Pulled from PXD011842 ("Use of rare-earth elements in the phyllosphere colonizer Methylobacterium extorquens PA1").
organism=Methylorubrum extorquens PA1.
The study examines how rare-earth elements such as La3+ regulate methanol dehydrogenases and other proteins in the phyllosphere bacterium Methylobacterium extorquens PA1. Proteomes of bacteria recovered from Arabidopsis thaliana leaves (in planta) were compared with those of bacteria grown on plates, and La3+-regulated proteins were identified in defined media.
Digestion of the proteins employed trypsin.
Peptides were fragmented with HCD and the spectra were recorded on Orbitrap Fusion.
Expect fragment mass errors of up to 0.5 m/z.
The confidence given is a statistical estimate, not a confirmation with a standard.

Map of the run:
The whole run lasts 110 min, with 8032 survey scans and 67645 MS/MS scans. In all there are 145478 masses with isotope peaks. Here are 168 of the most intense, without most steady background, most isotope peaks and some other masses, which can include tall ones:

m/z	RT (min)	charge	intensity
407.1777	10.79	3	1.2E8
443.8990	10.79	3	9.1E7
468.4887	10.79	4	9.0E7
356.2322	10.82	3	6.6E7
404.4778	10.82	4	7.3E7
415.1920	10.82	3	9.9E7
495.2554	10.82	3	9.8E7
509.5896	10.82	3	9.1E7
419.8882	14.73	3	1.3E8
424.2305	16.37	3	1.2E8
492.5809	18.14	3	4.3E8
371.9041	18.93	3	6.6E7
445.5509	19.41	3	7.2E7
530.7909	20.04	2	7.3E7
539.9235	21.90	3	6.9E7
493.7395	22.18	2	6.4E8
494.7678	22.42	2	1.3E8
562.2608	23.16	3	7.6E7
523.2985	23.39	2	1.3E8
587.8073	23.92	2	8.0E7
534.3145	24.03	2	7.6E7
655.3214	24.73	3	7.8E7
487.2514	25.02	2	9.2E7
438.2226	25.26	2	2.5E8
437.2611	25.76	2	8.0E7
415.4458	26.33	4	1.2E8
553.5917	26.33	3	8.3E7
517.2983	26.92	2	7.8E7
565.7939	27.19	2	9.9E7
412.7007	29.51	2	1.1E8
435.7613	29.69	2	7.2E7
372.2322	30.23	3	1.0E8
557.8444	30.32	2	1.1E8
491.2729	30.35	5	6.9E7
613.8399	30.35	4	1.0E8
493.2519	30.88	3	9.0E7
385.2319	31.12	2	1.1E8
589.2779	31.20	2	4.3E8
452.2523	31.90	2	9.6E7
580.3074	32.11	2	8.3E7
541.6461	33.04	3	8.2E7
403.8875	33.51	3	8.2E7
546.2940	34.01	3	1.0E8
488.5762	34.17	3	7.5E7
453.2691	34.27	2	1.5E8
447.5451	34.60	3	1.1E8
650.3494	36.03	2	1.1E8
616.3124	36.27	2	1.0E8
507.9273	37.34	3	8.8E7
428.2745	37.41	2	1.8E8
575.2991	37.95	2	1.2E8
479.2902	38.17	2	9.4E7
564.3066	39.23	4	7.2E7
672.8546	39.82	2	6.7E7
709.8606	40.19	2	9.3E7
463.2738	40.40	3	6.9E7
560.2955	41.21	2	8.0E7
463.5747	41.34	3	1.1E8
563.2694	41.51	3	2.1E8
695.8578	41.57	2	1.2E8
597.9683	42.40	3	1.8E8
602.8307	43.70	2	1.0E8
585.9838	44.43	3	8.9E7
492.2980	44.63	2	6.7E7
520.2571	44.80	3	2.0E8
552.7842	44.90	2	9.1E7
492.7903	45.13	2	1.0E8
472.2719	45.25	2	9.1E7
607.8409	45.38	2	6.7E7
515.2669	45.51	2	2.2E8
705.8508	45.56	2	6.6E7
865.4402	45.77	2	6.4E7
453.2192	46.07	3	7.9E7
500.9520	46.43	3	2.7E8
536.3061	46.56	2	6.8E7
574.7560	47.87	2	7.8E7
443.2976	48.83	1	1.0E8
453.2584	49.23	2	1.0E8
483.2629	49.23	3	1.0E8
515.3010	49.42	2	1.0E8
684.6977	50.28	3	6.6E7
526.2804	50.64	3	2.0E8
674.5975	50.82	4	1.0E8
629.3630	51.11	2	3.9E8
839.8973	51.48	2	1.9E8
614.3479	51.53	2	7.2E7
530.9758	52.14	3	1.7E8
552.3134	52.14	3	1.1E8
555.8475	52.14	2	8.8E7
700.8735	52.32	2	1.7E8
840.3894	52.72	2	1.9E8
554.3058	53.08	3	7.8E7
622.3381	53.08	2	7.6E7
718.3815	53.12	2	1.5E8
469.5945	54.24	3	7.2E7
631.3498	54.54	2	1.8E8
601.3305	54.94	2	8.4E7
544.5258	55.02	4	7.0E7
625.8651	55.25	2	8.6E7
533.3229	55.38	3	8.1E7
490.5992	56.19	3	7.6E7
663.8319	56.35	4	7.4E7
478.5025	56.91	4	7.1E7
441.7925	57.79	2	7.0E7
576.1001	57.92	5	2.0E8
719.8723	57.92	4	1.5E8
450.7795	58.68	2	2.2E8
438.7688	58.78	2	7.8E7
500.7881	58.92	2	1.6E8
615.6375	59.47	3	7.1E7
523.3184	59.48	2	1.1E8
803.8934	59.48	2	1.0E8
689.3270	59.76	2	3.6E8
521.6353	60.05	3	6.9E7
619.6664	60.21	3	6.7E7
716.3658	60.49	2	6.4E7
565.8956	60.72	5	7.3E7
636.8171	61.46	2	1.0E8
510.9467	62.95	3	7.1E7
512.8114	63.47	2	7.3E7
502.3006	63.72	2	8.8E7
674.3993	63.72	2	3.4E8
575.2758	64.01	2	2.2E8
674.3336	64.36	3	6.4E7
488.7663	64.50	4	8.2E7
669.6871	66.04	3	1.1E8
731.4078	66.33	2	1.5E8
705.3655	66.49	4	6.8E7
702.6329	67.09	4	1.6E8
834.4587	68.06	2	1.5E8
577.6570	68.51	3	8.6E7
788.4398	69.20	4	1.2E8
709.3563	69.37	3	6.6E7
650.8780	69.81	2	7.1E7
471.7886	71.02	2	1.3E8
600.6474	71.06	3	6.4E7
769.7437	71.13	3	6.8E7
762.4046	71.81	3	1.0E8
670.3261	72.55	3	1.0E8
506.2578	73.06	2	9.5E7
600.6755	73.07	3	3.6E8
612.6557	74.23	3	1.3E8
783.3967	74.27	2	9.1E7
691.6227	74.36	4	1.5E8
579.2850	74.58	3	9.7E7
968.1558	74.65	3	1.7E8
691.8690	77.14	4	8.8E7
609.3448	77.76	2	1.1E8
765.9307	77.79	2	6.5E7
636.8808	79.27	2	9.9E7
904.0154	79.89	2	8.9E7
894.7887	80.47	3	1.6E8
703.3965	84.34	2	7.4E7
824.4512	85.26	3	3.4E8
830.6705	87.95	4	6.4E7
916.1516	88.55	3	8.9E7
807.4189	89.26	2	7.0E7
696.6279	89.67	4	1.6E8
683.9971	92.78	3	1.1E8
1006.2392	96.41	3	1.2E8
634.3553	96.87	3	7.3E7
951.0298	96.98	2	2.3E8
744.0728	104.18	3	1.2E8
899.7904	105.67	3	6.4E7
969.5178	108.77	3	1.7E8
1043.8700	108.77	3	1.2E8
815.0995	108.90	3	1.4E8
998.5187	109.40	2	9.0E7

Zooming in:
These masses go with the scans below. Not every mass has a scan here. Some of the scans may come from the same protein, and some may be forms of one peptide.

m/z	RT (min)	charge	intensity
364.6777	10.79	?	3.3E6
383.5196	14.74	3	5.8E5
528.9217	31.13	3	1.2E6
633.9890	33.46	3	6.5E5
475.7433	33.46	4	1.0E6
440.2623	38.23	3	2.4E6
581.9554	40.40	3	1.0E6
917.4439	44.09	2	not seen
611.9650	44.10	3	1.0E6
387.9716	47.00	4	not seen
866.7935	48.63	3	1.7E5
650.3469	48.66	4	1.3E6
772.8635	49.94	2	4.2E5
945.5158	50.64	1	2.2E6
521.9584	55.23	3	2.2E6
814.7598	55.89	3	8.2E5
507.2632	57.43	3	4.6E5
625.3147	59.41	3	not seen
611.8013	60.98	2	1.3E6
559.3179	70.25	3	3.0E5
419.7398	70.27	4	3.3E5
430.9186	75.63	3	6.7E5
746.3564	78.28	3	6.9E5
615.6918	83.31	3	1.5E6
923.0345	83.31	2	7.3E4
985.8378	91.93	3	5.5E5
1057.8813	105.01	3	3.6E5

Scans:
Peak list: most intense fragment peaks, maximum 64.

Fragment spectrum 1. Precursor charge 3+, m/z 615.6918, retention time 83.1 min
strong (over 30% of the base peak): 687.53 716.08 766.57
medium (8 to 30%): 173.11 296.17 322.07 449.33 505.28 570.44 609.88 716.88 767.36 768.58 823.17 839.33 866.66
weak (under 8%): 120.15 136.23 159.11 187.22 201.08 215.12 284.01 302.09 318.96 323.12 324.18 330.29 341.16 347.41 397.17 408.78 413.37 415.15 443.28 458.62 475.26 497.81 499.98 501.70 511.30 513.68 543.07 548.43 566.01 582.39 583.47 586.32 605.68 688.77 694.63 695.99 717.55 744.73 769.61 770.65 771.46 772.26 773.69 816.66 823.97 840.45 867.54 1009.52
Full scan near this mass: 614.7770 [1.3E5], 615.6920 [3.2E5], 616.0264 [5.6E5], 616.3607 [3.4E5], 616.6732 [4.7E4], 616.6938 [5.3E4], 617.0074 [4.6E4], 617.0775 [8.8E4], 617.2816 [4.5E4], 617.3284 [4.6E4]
Peptide: LSLTGFSLEPTIAALRR [99%]
Protein: AsmA-like C-terminal domain-containing protein (KEC54_18655, A0AAX3WAH9, Methylorubrum extorquens)
Annotation: {"120.15": "immonium F", "173.11": "a2", "201.08": "b2", "296.17": "b3-H2O", "415.15": "b4", "449.33": "y8++", "570.44": "y10++", "586.32": "y5", "609.88": "parent-H2O+++", "687.53": "y12++", "716.08": "y13++", "766.57": "y14++", "823.17": "y15++", "866.66": "y16++"}

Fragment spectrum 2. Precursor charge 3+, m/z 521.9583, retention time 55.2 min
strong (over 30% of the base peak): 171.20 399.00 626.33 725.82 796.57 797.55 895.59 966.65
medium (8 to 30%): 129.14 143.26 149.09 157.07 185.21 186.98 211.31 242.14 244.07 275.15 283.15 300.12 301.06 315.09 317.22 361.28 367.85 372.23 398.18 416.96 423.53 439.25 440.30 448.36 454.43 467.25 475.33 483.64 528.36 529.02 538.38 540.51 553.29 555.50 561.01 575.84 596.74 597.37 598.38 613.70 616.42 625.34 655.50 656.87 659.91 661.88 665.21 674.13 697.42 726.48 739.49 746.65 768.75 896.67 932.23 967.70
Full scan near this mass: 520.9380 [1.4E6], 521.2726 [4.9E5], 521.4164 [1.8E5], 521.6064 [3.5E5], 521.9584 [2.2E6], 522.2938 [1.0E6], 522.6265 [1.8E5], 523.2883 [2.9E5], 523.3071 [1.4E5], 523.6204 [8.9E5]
Peptide: IGAGDALAVGLATHAAR [99%]
Protein: 3-hydroxyisobutyryl-CoA hydrolase (TK0001_1200, A0A2N9AKM5, Methylorubrum extorquens)
Annotation: {"143.26": "a2", "171.20": "b2", "242.14": "b3", "317.22": "y3", "399.00": "y8++", "448.36": "y9++", "454.43": "y4", "538.38": "y5-NH3", "540.51": "y11++", "555.50": "y5", "575.84": "y12++", "598.38": "b7", "626.33": "y6", "659.91": "b15++", "661.88": "y14++", "697.42": "y15++", "725.82": "y16++", "739.49": "y7", "796.57": "y8", "797.55": "y8 M+1", "895.59": "y9", "896.67": "y9 M+1", "966.65": "y10", "967.70": "y10 M+1"}

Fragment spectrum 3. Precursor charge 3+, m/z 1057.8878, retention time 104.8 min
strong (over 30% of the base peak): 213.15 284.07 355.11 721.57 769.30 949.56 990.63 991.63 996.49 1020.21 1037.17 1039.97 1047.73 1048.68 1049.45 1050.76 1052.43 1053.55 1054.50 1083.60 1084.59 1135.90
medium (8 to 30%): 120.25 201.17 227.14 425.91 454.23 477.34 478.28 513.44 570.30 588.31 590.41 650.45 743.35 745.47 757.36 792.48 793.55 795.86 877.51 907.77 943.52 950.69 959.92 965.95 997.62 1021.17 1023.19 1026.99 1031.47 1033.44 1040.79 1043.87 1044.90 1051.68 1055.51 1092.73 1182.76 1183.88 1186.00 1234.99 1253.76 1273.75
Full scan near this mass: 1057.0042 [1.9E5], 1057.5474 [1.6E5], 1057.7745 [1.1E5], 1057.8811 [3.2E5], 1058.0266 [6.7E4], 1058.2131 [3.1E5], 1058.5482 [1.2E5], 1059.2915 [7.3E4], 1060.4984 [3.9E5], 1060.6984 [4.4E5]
Peptide: LHLNATLGGIGPEVFDPDAAVSGFAMLSATAK via the M+1 peak [90%]
Protein: AsmA-like C-terminal domain-containing protein (KEC54_18655, A0AAX3WAH9, Methylorubrum extorquens)
Annotation: {"120.25": "immonium F", "201.17": "y2-NH3", "477.34": "y5", "478.28": "b4", "590.41": "y6", "650.45": "b6", "721.57": "y7", "745.47": "b7-H2O", "769.30": "y16++", "792.48": "y8", "877.51": "b9", "949.56": "y19++", "959.92": "b19++", "990.63": "b10", "991.63": "b10 M+1", "996.49": "y10", "997.62": "y10 M+1", "1020.21": "y31+++", "1044.90": "b21++", "1047.73": "b11", "1083.60": "y11", "1084.59": "y11 M+1", "1182.76": "y12", "1253.76": "y13", "1273.75": "b13"}

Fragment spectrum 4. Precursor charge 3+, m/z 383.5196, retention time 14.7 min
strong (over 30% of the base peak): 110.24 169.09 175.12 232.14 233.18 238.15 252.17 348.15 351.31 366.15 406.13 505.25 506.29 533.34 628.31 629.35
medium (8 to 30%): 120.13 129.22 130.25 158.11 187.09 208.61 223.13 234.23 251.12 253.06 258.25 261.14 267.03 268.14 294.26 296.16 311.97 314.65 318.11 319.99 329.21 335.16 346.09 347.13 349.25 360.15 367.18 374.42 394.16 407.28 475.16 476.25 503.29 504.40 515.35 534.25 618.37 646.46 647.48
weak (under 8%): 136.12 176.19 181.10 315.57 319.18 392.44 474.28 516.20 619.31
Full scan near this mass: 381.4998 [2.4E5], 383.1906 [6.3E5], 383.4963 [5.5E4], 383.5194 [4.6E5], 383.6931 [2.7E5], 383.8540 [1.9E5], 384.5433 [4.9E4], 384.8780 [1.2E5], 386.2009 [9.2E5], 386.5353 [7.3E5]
Peptide: HDLHLGEDGR [99%]
Protein: ABC transporter ATP-binding protein (KEC54_01810, A0AAX3WGE0, Methylorubrum extorquens)
Annotation: {"158.11": "y1-NH3", "175.12": "y1", "232.14": "y2", "252.17": "b4++", "329.21": "y3-H2O", "347.13": "y3", "348.15": "b3-H2O", "366.15": "b3", "392.44": "y7++", "476.25": "y4", "503.29": "b4", "533.34": "y5", "534.25": "y5 M+1"}

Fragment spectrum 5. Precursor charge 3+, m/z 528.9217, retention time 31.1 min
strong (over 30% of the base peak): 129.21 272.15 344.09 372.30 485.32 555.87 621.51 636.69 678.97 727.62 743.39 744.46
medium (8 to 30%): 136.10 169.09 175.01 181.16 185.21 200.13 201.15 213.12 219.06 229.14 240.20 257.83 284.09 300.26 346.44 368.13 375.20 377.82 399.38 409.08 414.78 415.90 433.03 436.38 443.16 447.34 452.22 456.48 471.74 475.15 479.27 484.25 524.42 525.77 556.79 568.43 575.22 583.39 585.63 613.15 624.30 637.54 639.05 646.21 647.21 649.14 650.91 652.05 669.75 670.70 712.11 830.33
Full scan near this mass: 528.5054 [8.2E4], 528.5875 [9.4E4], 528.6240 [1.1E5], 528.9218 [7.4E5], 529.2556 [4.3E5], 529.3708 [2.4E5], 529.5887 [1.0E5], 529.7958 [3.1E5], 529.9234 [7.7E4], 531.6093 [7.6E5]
Peptide: MPDMPAAKPASSEPR [99%]
Protein: LexA repressor (lexA, A0AAX3WH31, Methylorubrum extorquens)
Annotation: {"175.01": "y1", "229.14": "b2", "272.15": "y2", "344.09": "b3", "372.30": "y7++", "436.38": "y8++", "471.74": "y9++", "475.15": "b4", "485.32": "y14+++", "555.87": "y11++", "575.22": "y5", "621.51": "y12++", "646.21": "y6", "678.97": "y13++", "727.62": "y14++", "743.39": "y7", "744.46": "y7 M+1"}

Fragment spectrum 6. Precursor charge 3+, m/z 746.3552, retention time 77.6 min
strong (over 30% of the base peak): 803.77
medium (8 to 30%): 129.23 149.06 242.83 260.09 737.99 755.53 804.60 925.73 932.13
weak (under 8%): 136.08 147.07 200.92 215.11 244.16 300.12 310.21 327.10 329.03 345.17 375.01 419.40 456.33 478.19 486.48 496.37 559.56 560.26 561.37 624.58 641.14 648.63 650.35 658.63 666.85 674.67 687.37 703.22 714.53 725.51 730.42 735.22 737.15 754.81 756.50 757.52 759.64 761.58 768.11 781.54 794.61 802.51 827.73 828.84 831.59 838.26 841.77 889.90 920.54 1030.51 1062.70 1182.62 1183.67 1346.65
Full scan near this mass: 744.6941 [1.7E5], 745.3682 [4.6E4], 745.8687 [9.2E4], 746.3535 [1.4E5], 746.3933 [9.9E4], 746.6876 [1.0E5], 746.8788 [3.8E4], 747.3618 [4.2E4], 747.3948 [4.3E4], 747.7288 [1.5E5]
Peptide: MQESGVPPSFDEMKDALDLK [98%]
Protein: LexA repressor (lexA, A0AAX3WH31, Methylorubrum extorquens)
Annotation: {"129.23": "y1-H2O", "147.07": "y1", "260.09": "y2 or b2", "754.81": "y13++", "802.51": "y7", "803.77": "y14++", "932.13": "b17++", "1062.70": "y9"}

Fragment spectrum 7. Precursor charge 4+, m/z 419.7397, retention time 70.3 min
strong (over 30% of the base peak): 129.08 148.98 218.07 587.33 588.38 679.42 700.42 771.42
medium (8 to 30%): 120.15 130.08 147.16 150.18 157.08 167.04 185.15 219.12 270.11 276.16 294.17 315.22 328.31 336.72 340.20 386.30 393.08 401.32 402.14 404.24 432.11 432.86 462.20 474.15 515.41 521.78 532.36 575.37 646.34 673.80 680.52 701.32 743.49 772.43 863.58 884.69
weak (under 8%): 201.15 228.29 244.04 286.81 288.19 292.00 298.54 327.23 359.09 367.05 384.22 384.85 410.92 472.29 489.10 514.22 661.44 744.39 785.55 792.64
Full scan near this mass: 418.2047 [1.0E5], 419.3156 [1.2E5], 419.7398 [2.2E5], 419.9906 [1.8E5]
Peptide: LSRDDLLAIFKADAK [99%]
Protein: AsmA-like C-terminal domain-containing protein (KEC54_18655, A0AAX3WAH9, Methylorubrum extorquens)
Annotation: {"120.15": "immonium F", "129.08": "y1-H2O", "147.16": "y1", "218.07": "y2", "294.17": "b5++", "315.22": "y3-H2O", "340.20": "y6++ or b3-NH3", "386.30": "y4-H2O", "404.24": "y4", "472.29": "b4", "489.10": "y9++", "532.36": "y5", "587.33": "b5", "661.44": "y6-H2O", "679.42": "y6", "680.52": "y6 M+1", "700.42": "b6", "792.64": "y7", "863.58": "y8"}

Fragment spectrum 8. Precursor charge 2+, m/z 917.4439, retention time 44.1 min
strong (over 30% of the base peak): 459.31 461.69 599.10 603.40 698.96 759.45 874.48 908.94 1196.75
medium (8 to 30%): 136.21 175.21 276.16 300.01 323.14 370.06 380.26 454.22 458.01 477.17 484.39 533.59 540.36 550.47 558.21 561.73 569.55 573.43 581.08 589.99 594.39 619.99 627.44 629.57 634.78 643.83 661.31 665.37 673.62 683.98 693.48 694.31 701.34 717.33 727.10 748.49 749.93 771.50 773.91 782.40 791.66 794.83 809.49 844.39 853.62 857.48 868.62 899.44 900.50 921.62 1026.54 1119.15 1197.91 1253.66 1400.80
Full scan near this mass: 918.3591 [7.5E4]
Peptide: GASMSFGPPKDGVPTETR [99%]
Protein: AsmA-like C-terminal domain-containing protein (KEC54_18655, A0AAX3WAH9, Methylorubrum extorquens)
Annotation: {"175.21": "y1", "276.16": "y2", "550.47": "y10++", "599.10": "y11++", "603.40": "y5", "627.44": "y12++", "717.33": "b8-H2O", "759.45": "y7", "853.62": "y16++", "857.48": "y8-NH3", "874.48": "y8", "908.94": "parent-H2O++", "1196.75": "y11", "1197.91": "y11 M+1", "1253.66": "y12", "1400.80": "y13"}

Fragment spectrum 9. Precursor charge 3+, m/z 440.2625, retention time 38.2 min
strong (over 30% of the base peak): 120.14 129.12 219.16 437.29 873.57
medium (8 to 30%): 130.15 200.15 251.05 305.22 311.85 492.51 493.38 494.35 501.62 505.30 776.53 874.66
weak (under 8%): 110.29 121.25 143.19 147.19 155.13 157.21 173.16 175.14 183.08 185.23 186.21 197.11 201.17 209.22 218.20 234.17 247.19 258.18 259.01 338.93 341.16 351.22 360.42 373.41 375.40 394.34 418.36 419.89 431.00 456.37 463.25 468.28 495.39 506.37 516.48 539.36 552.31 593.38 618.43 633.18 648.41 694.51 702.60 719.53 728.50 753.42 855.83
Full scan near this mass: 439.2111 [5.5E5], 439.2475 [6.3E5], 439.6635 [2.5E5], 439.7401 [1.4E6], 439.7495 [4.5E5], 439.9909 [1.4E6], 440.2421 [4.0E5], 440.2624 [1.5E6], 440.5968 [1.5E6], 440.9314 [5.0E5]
Peptide: FVAKPGTLSISAK [99%]
Protein: AsmA-like C-terminal domain-containing protein (KEC54_18655, A0AAX3WAH9, Methylorubrum extorquens)
Annotation: {"120.14": "immonium F", "129.12": "y1-H2O", "147.19": "y1", "200.15": "y2-H2O", "218.20": "y2", "219.16": "a2", "247.19": "b2", "305.22": "y3", "360.42": "y7++", "418.36": "y4", "437.29": "y9++", "492.51": "y10-H2O++", "501.62": "y10++", "505.30": "y5", "618.43": "y6", "719.53": "y7", "776.53": "y8", "873.57": "y9", "874.66": "y9 M+1"}

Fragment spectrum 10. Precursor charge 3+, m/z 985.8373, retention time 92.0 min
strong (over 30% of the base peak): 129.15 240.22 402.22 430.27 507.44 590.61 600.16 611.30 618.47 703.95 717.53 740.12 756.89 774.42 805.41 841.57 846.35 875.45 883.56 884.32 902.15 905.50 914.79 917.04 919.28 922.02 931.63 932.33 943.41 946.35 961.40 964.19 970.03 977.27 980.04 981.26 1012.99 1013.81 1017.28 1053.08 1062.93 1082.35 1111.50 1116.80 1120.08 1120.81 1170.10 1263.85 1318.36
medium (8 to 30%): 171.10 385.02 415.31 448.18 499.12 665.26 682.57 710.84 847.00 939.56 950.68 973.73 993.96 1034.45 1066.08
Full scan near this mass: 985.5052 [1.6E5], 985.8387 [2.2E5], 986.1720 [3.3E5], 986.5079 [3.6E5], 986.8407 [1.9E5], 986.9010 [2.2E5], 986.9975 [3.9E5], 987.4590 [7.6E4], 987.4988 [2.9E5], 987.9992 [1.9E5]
Peptide: SGDGLGMVDVSTAPTPAAVLDKLEVNAKAE [90%]
Protein: AsmA-like C-terminal domain-containing protein (KEC54_18655, A0AAX3WAH9, Methylorubrum extorquens)
Annotation: {"430.27": "b5", "618.47": "b7", "665.26": "y12++", "717.53": "b8", "883.56": "y17++", "919.28": "y18++", "931.63": "b10", "980.04": "parent-H2O+++", "1062.93": "y21++", "1116.80": "y10", "1120.08": "y22++", "1170.10": "y23++", "1263.85": "y25++"}

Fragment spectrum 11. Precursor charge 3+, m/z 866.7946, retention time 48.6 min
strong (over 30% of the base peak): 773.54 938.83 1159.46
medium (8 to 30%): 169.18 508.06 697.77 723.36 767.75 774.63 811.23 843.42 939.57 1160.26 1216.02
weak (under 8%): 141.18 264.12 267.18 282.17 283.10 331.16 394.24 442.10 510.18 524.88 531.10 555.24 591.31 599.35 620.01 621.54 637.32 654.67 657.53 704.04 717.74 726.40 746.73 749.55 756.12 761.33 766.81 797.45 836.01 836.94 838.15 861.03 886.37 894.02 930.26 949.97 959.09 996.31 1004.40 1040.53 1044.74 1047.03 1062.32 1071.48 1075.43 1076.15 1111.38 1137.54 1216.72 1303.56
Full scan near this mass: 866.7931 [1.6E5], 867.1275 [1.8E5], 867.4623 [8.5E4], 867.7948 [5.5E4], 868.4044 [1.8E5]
Peptide: APLPAGTDPGKGAAPAPDLQEAELRR [99%]
Protein: AsmA-like C-terminal domain-containing protein (KEC54_18655, A0AAX3WAH9, Methylorubrum extorquens)
Annotation: {"141.18": "a2", "169.18": "b2", "264.12": "b3-H2O", "282.17": "b3", "331.16": "y2", "508.06": "y8++", "697.77": "y12++", "723.36": "b8", "773.54": "y6", "774.63": "y6 M+1", "797.45": "y15++", "811.23": "y24+++", "843.42": "y25+++", "938.83": "y18++", "1159.46": "y23++", "1216.02": "y24++"}

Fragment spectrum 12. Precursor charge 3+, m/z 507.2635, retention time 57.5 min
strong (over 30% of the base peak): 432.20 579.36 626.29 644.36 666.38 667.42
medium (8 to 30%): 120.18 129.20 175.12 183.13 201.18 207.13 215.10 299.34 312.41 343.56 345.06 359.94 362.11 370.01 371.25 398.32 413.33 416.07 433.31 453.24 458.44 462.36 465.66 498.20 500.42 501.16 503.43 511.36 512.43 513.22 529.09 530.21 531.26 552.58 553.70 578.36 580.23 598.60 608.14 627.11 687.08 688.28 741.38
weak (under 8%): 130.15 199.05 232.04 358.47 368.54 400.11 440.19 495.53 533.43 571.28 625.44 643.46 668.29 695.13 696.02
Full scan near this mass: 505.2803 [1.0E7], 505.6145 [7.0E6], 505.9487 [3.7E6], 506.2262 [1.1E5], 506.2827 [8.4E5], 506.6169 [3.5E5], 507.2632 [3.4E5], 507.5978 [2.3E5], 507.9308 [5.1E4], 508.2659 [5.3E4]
Peptide: EVKGDDPLSFSIGR [99%]
Protein: AsmA-like C-terminal domain-containing protein (KEC54_18655, A0AAX3WAH9, Methylorubrum extorquens)
Annotation: {"120.18": "immonium F", "175.12": "y1", "201.18": "a2", "215.10": "y2-NH3", "232.04": "y2", "345.06": "y3", "432.20": "y4", "433.31": "y4 M+1", "511.36": "b5-H2O", "579.36": "y5", "580.23": "y5 M+1", "626.29": "b6-H2O", "627.11": "b6-H2O M+1", "644.36": "b6", "666.38": "y6", "667.42": "y6 M+1", "696.02": "y13++", "741.38": "b7"}

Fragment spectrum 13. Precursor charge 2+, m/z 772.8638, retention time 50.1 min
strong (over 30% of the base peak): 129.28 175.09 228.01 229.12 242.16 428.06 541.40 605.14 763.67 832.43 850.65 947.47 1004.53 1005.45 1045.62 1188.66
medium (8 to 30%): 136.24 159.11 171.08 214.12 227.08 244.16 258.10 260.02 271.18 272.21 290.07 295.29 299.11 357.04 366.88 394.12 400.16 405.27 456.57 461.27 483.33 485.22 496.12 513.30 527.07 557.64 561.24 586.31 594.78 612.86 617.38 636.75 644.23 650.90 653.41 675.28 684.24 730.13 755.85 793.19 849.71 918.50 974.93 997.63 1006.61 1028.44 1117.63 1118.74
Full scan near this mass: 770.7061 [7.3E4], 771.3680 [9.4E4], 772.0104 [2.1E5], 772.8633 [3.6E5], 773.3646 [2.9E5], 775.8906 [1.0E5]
Peptide: GAVEALGDGGLAEDDR [99%]
Protein: AsmA-like C-terminal domain-containing protein (KEC54_18655, A0AAX3WAH9, Methylorubrum extorquens)
Annotation: {"129.28": "b2", "175.09": "y1", "228.01": "b3", "272.21": "y2-H2O", "290.07": "y2", "357.04": "b4", "400.16": "a5", "405.27": "y3", "428.06": "b5", "513.30": "a6", "541.40": "b6", "594.78": "y12++", "605.14": "y5", "763.67": "parent-H2O++", "832.43": "y8", "947.47": "y9", "1004.53": "y10", "1005.45": "y10 M+1", "1117.63": "y11", "1188.66": "y12"}

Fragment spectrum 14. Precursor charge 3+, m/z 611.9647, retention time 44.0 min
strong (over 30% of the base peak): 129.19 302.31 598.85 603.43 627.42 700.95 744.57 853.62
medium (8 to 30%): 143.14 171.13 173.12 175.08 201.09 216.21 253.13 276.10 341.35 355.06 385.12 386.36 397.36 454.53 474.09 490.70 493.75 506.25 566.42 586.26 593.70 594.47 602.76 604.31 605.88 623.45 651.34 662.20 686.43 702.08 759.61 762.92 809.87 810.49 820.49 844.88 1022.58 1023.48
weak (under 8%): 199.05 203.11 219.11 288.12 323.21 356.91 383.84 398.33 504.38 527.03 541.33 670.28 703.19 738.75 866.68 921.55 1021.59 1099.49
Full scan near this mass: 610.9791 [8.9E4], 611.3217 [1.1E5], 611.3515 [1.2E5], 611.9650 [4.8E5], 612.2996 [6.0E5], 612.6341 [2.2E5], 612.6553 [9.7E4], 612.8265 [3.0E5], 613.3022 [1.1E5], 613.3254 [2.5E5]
The same neutral mass as scan 8, in a different charge state and at about the same time. Recurring here: that scan's y1, y5, y7, y11++, y12++ and y16++.
Peptide: GASMSFGPPKDGVPTETR [99%]
Protein: AsmA-like C-terminal domain-containing protein (KEC54_18655, A0AAX3WAH9, Methylorubrum extorquens)
Annotation: {"129.19": "b2", "175.08": "y1", "203.11": "y3++", "216.21": "b3", "302.31": "y5++", "506.25": "y4", "541.33": "y10-H2O++", "598.85": "y11++", "603.43": "y5", "604.31": "y5 M+1", "627.42": "y12++", "700.95": "y13++", "744.57": "y14++", "759.61": "y7", "809.87": "y15++", "853.62": "y16++"}

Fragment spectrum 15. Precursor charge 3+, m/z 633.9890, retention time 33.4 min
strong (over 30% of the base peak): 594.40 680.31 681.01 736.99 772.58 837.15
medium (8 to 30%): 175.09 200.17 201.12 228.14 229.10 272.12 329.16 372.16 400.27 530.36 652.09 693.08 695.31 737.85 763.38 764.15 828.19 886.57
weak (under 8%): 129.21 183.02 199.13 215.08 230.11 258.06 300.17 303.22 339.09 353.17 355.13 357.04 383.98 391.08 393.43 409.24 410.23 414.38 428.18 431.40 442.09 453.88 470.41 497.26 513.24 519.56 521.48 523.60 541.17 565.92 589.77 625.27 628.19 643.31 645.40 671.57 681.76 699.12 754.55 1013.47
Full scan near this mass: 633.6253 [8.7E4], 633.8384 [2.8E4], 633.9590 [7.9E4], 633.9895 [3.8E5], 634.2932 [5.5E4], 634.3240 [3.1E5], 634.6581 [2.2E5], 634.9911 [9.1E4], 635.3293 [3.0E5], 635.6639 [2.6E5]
Compared with scan 13, the neutral mass is about 355.23 Da heavier. The peaks in common include that scan's b2, b3, b5, b6 and y1. Shifted by that mass, divided by the ion's charge: scan 13's y2 to 645.40 (y5 here), y12++ to 772.58 (y15++ here).
Peptide: GAVEALGDGGLAEDDRAKR [99%]
Protein: AsmA-like C-terminal domain-containing protein (KEC54_18655, A0AAX3WAH9, Methylorubrum extorquens)
Annotation: {"129.21": "b2", "175.09": "y1", "200.17": "a3", "228.14": "b3", "303.22": "y2", "329.16": "a4", "339.09": "b4-H2O", "400.27": "a5", "410.23": "b5-H2O", "414.38": "b10++", "428.18": "b5", "530.36": "y4", "541.17": "b6", "565.92": "y10++", "594.40": "y11++", "645.40": "y5", "652.09": "y12++", "680.31": "y13++", "695.31": "b8-H2O", "736.99": "y14++", "772.58": "y15++", "828.19": "y16-H2O++", "837.15": "y16++", "886.57": "y17++"}

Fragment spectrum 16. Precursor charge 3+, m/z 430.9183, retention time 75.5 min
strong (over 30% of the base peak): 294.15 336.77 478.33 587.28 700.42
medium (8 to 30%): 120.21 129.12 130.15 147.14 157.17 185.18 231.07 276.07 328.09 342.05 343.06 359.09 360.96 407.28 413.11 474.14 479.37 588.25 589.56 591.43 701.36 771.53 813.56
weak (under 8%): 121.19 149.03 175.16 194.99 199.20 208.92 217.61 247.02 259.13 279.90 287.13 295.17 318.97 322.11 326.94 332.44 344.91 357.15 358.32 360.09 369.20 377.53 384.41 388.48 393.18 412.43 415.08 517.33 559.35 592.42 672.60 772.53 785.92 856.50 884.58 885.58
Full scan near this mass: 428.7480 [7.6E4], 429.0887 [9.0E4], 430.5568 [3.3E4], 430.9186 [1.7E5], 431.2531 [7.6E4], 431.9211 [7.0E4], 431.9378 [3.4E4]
Against scan 7, the neutral mass is about 385.20 Da lighter. Recurring here: scan 7's b5, b6 and y1. Moved by the same mass: scan 7's y7 to 407.28 (y3 here), y8 to 478.33 (y4 here).
Peptide: LSRDDLLAIFK [99%]
Protein: AsmA-like C-terminal domain-containing protein (KEC54_18655, A0AAX3WAH9, Methylorubrum extorquens)
Annotation: {"120.21": "immonium F", "129.12": "y1-H2O", "147.14": "y1", "294.15": "y2 or b5++", "357.15": "b3", "407.28": "y3", "478.33": "y4", "479.37": "y4 M+1", "587.28": "b5", "588.25": "b5 M+1", "589.56": "y10++", "591.43": "y5", "592.42": "y5 M+1", "700.42": "b6", "701.36": "b6 M+1", "813.56": "b7", "884.58": "b8"}

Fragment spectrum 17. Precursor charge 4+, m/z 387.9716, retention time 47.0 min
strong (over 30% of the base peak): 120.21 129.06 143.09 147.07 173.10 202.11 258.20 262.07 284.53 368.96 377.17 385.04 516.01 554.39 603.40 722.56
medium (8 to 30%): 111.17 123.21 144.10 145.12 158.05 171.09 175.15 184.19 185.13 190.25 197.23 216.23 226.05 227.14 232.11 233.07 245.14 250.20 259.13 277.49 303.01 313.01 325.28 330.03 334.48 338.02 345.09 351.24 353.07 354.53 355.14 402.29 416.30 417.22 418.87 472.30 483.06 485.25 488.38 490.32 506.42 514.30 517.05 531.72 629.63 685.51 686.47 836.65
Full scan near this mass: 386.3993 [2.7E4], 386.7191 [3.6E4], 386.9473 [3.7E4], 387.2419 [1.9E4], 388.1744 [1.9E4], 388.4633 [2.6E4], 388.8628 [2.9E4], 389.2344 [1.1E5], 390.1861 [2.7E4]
Peptide: GLFGLPKNPAHIER [95%]
Protein: ABC transporter ATP-binding protein (KEC54_01810, A0AAX3WGE0, Methylorubrum extorquens)
Annotation: {"120.21": "immonium F", "143.09": "a2", "171.09": "b2", "175.15": "y1", "417.22": "y3", "418.87": "y7++", "483.06": "y8++", "488.38": "b5", "531.72": "y9++", "554.39": "y4", "722.56": "y6", "836.65": "y7"}

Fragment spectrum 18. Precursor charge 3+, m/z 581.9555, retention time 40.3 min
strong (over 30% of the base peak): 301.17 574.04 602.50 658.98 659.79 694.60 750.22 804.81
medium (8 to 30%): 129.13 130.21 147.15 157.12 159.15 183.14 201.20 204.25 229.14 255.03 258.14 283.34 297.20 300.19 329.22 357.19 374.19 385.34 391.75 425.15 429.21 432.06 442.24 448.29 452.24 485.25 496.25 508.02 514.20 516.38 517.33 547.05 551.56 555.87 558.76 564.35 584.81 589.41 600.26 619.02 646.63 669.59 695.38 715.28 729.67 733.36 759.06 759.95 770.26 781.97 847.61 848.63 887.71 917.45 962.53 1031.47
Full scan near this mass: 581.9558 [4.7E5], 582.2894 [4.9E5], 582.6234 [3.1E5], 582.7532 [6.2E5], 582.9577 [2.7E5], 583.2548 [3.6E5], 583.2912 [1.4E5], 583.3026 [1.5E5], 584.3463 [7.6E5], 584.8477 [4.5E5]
Relative to scan 15, the neutral mass is about 156.10 Da lighter. Shared peaks include that scan's b2. Moved by the same mass, divided by the ion's charge: scan 15's y2 to 147.15 (y1 here), y4 to 374.19 (y3 here), y11++ to 516.38 (y10++ here), y12++ to 574.04 (y11++ here), y13++ to 602.50 (y12++ here).
Peptide: GAVEALGDGGLAEDDRAK [99%]
Protein: AsmA-like C-terminal domain-containing protein (KEC54_18655, A0AAX3WAH9, Methylorubrum extorquens)
Annotation: {"129.13": "b2", "147.15": "y1", "374.19": "y3", "516.38": "y10++", "574.04": "y11++", "602.50": "y12++", "658.98": "y13++", "694.60": "y14++", "733.36": "y6", "759.06": "y15++", "770.26": "b9", "917.45": "y8", "1031.47": "y10"}

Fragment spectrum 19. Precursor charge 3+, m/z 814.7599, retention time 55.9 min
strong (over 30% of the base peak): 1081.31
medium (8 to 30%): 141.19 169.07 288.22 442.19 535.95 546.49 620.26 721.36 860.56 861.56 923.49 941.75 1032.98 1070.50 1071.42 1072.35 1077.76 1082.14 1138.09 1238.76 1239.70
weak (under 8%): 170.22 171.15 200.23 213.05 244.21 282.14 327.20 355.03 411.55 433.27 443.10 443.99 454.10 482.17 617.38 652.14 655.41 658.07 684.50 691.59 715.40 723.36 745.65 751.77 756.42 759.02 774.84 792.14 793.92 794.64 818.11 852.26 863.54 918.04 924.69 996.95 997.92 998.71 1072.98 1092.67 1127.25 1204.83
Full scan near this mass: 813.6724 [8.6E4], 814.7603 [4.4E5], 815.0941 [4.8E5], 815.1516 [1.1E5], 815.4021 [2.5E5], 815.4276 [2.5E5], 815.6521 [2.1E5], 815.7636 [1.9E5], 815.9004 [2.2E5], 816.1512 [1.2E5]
Relative to scan 11, this peptide measures about 156.10 Da lighter. The peaks in common include that scan's b2, b3 and b8. Shifted by that mass, divided by the ion's charge: scan 11's y6 to 617.38 (y5 here), y18++ to 860.56 (y17++ here), y23++ to 1081.31 (y22++ here).
Peptide: APLPAGTDPGKGAAPAPDLQEAELR [99%]
Protein: AsmA-like C-terminal domain-containing protein (KEC54_18655, A0AAX3WAH9, Methylorubrum extorquens)
Annotation: {"169.07": "b2", "282.14": "b3", "288.22": "y2", "617.38": "y5", "620.26": "y11++", "655.41": "y12++", "721.36": "y22+++", "723.36": "b8", "860.56": "y17++", "918.04": "y18++", "996.95": "y20++", "1032.98": "y21++", "1070.50": "y9", "1071.42": "y9 M+1", "1081.31": "y22++", "1238.76": "y11"}

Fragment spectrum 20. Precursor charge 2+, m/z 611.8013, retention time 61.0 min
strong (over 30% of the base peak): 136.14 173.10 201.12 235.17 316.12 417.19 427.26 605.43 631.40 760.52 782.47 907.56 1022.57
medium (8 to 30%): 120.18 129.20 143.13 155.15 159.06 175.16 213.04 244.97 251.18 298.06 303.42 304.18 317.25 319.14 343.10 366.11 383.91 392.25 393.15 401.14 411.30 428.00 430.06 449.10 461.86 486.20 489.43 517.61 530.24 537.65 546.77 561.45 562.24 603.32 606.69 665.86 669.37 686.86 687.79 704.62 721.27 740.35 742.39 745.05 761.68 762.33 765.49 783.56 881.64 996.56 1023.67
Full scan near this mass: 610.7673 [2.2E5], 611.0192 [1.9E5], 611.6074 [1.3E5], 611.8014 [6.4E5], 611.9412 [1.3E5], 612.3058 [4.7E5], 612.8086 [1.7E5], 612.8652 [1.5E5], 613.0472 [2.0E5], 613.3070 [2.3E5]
Peptide: AEDFETLIER [50%] / AEDFETIIER [50%]
The sequence fits with Ile and with Leu.
Protein: 3-hydroxyisobutyryl-CoA hydrolase (TK0001_1200, A0A2N9AKM5, Methylorubrum extorquens)
Annotation (first sequence): {"120.18": "immonium F", "173.10": "a2", "175.16": "y1", "201.12": "b2", "298.06": "b3-H2O", "304.18": "y2", "316.12": "b3", "417.19": "y3", "530.24": "y4", "631.40": "y5", "742.39": "y6-H2O", "760.52": "y6", "761.68": "y6 M+1", "907.56": "y7", "1022.57": "y8", "1023.67": "y8 M+1"}

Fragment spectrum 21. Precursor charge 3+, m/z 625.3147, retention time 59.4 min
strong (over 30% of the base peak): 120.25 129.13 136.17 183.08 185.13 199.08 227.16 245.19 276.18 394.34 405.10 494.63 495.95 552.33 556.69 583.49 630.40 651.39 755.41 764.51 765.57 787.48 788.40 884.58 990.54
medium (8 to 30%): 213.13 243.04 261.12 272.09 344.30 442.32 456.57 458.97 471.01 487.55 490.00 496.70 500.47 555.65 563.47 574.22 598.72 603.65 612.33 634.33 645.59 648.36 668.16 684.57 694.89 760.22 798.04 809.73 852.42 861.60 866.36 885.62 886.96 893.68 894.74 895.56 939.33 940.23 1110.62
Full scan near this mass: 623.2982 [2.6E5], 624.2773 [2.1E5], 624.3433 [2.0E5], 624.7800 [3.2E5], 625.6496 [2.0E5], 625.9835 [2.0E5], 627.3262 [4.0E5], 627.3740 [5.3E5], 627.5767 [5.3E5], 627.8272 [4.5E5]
Peptide: DVREPSAEPEIVFETR [99%]
Protein: 3-hydroxyisobutyryl-CoA hydrolase (TK0001_1200, A0A2N9AKM5, Methylorubrum extorquens)
Annotation: {"120.25": "immonium F", "276.18": "y2", "405.10": "y3", "495.95": "y8++", "552.33": "y4", "555.65": "b10++", "612.33": "b11++", "634.33": "y5-NH3", "651.39": "y5", "755.41": "b7", "764.51": "y6", "765.57": "y6 M+1", "884.58": "b8", "885.62": "b8 M+1", "990.54": "y8", "1110.62": "b10"}

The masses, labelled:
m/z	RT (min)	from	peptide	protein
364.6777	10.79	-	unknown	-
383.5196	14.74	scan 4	HDLHLGEDGR	ABC transporter ATP-binding protein (A0AAX3WGE0)
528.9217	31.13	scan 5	MPDMPAAKPASSEPR	lexA
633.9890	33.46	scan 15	GAVEALGDGGLAEDDRAKR	AsmA-like C-terminal domain-containing protein (A0AAX3WAH9)
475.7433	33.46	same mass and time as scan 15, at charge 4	GAVEALGDGGLAEDDRAKR	AsmA-like C-terminal domain-containing protein (A0AAX3WAH9)
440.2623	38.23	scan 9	FVAKPGTLSISAK	AsmA-like C-terminal domain-containing protein (A0AAX3WAH9)
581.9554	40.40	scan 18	GAVEALGDGGLAEDDRAK	AsmA-like C-terminal domain-containing protein (A0AAX3WAH9)
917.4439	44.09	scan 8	GASMSFGPPKDGVPTETR	AsmA-like C-terminal domain-containing protein (A0AAX3WAH9)
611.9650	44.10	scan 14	GASMSFGPPKDGVPTETR	AsmA-like C-terminal domain-containing protein (A0AAX3WAH9)
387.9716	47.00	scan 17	GLFGLPKNPAHIER	ABC transporter ATP-binding protein (A0AAX3WGE0)
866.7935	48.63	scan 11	APLPAGTDPGKGAAPAPDLQEAELRR	AsmA-like C-terminal domain-containing protein (A0AAX3WAH9)
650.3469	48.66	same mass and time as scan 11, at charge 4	APLPAGTDPGKGAAPAPDLQEAELRR	AsmA-like C-terminal domain-containing protein (A0AAX3WAH9)
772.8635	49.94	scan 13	GAVEALGDGGLAEDDR	AsmA-like C-terminal domain-containing protein (A0AAX3WAH9)
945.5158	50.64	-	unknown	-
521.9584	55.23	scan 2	IGAGDALAVGLATHAAR	3-hydroxyisobutyryl-CoA hydrolase (A0A2N9AKM5)
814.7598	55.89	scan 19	APLPAGTDPGKGAAPAPDLQEAELR	AsmA-like C-terminal domain-containing protein (A0AAX3WAH9)
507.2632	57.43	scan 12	EVKGDDPLSFSIGR	AsmA-like C-terminal domain-containing protein (A0AAX3WAH9)
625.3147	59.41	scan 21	DVREPSAEPEIVFETR	3-hydroxyisobutyryl-CoA hydrolase (A0A2N9AKM5)
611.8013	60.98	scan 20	AEDFETLIER (I or L uncertain)	3-hydroxyisobutyryl-CoA hydrolase (A0A2N9AKM5)
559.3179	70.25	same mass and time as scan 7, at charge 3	LSRDDLLAIFKADAK	AsmA-like C-terminal domain-containing protein (A0AAX3WAH9)
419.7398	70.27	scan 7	LSRDDLLAIFKADAK	AsmA-like C-terminal domain-containing protein (A0AAX3WAH9)
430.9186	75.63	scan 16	LSRDDLLAIFK	AsmA-like C-terminal domain-containing protein (A0AAX3WAH9)
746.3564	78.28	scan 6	MQESGVPPSFDEMKDALDLK	lexA
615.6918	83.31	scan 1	LSLTGFSLEPTIAALRR	AsmA-like C-terminal domain-containing protein (A0AAX3WAH9)
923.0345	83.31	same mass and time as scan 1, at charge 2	LSLTGFSLEPTIAALRR	AsmA-like C-terminal domain-containing protein (A0AAX3WAH9)
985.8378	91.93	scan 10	SGDGLGMVDVSTAPTPAAVLDKLEVNAKAE	AsmA-like C-terminal domain-containing protein (A0AAX3WAH9)
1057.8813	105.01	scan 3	LHLNATLGGIGPEVFDPDAAVSGFAMLSATAK via the M+1 peak	AsmA-like C-terminal domain-containing protein (A0AAX3WAH9)

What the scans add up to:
- Scans 1, 3, 7, 8, 9, 10, 11, 12, 13, 14, 15, 16, 18 and 19: 13 peptides of AsmA-like C-terminal domain-containing protein (KEC54_18655, A0AAX3WAH9, Methylorubrum extorquens). These scans cover residues 71-85, 233-251, 279-292, 322-338, 342-367, 416-433, 495-526, 588-600 and 603-632 of its 632 residues.
- Scans 2, 20 and 21: 3 peptides of 3-hydroxyisobutyryl-CoA hydrolase (TK0001_1200, A0A2N9AKM5, Methylorubrum extorquens). These scans cover residues 51-66 and 226-252 of its 421 residues.
- Scans 4 and 17: 2 peptides of ABC transporter ATP-binding protein (KEC54_01810, A0AAX3WGE0, Methylorubrum extorquens). These scans cover residues 104-117 and 248-257 of its 308 residues.
- Scans 5 and 6: 2 peptides of LexA repressor (lexA, A0AAX3WH31, Methylorubrum extorquens). These scans cover residues 17-36 and 69-83 of its 240 residues.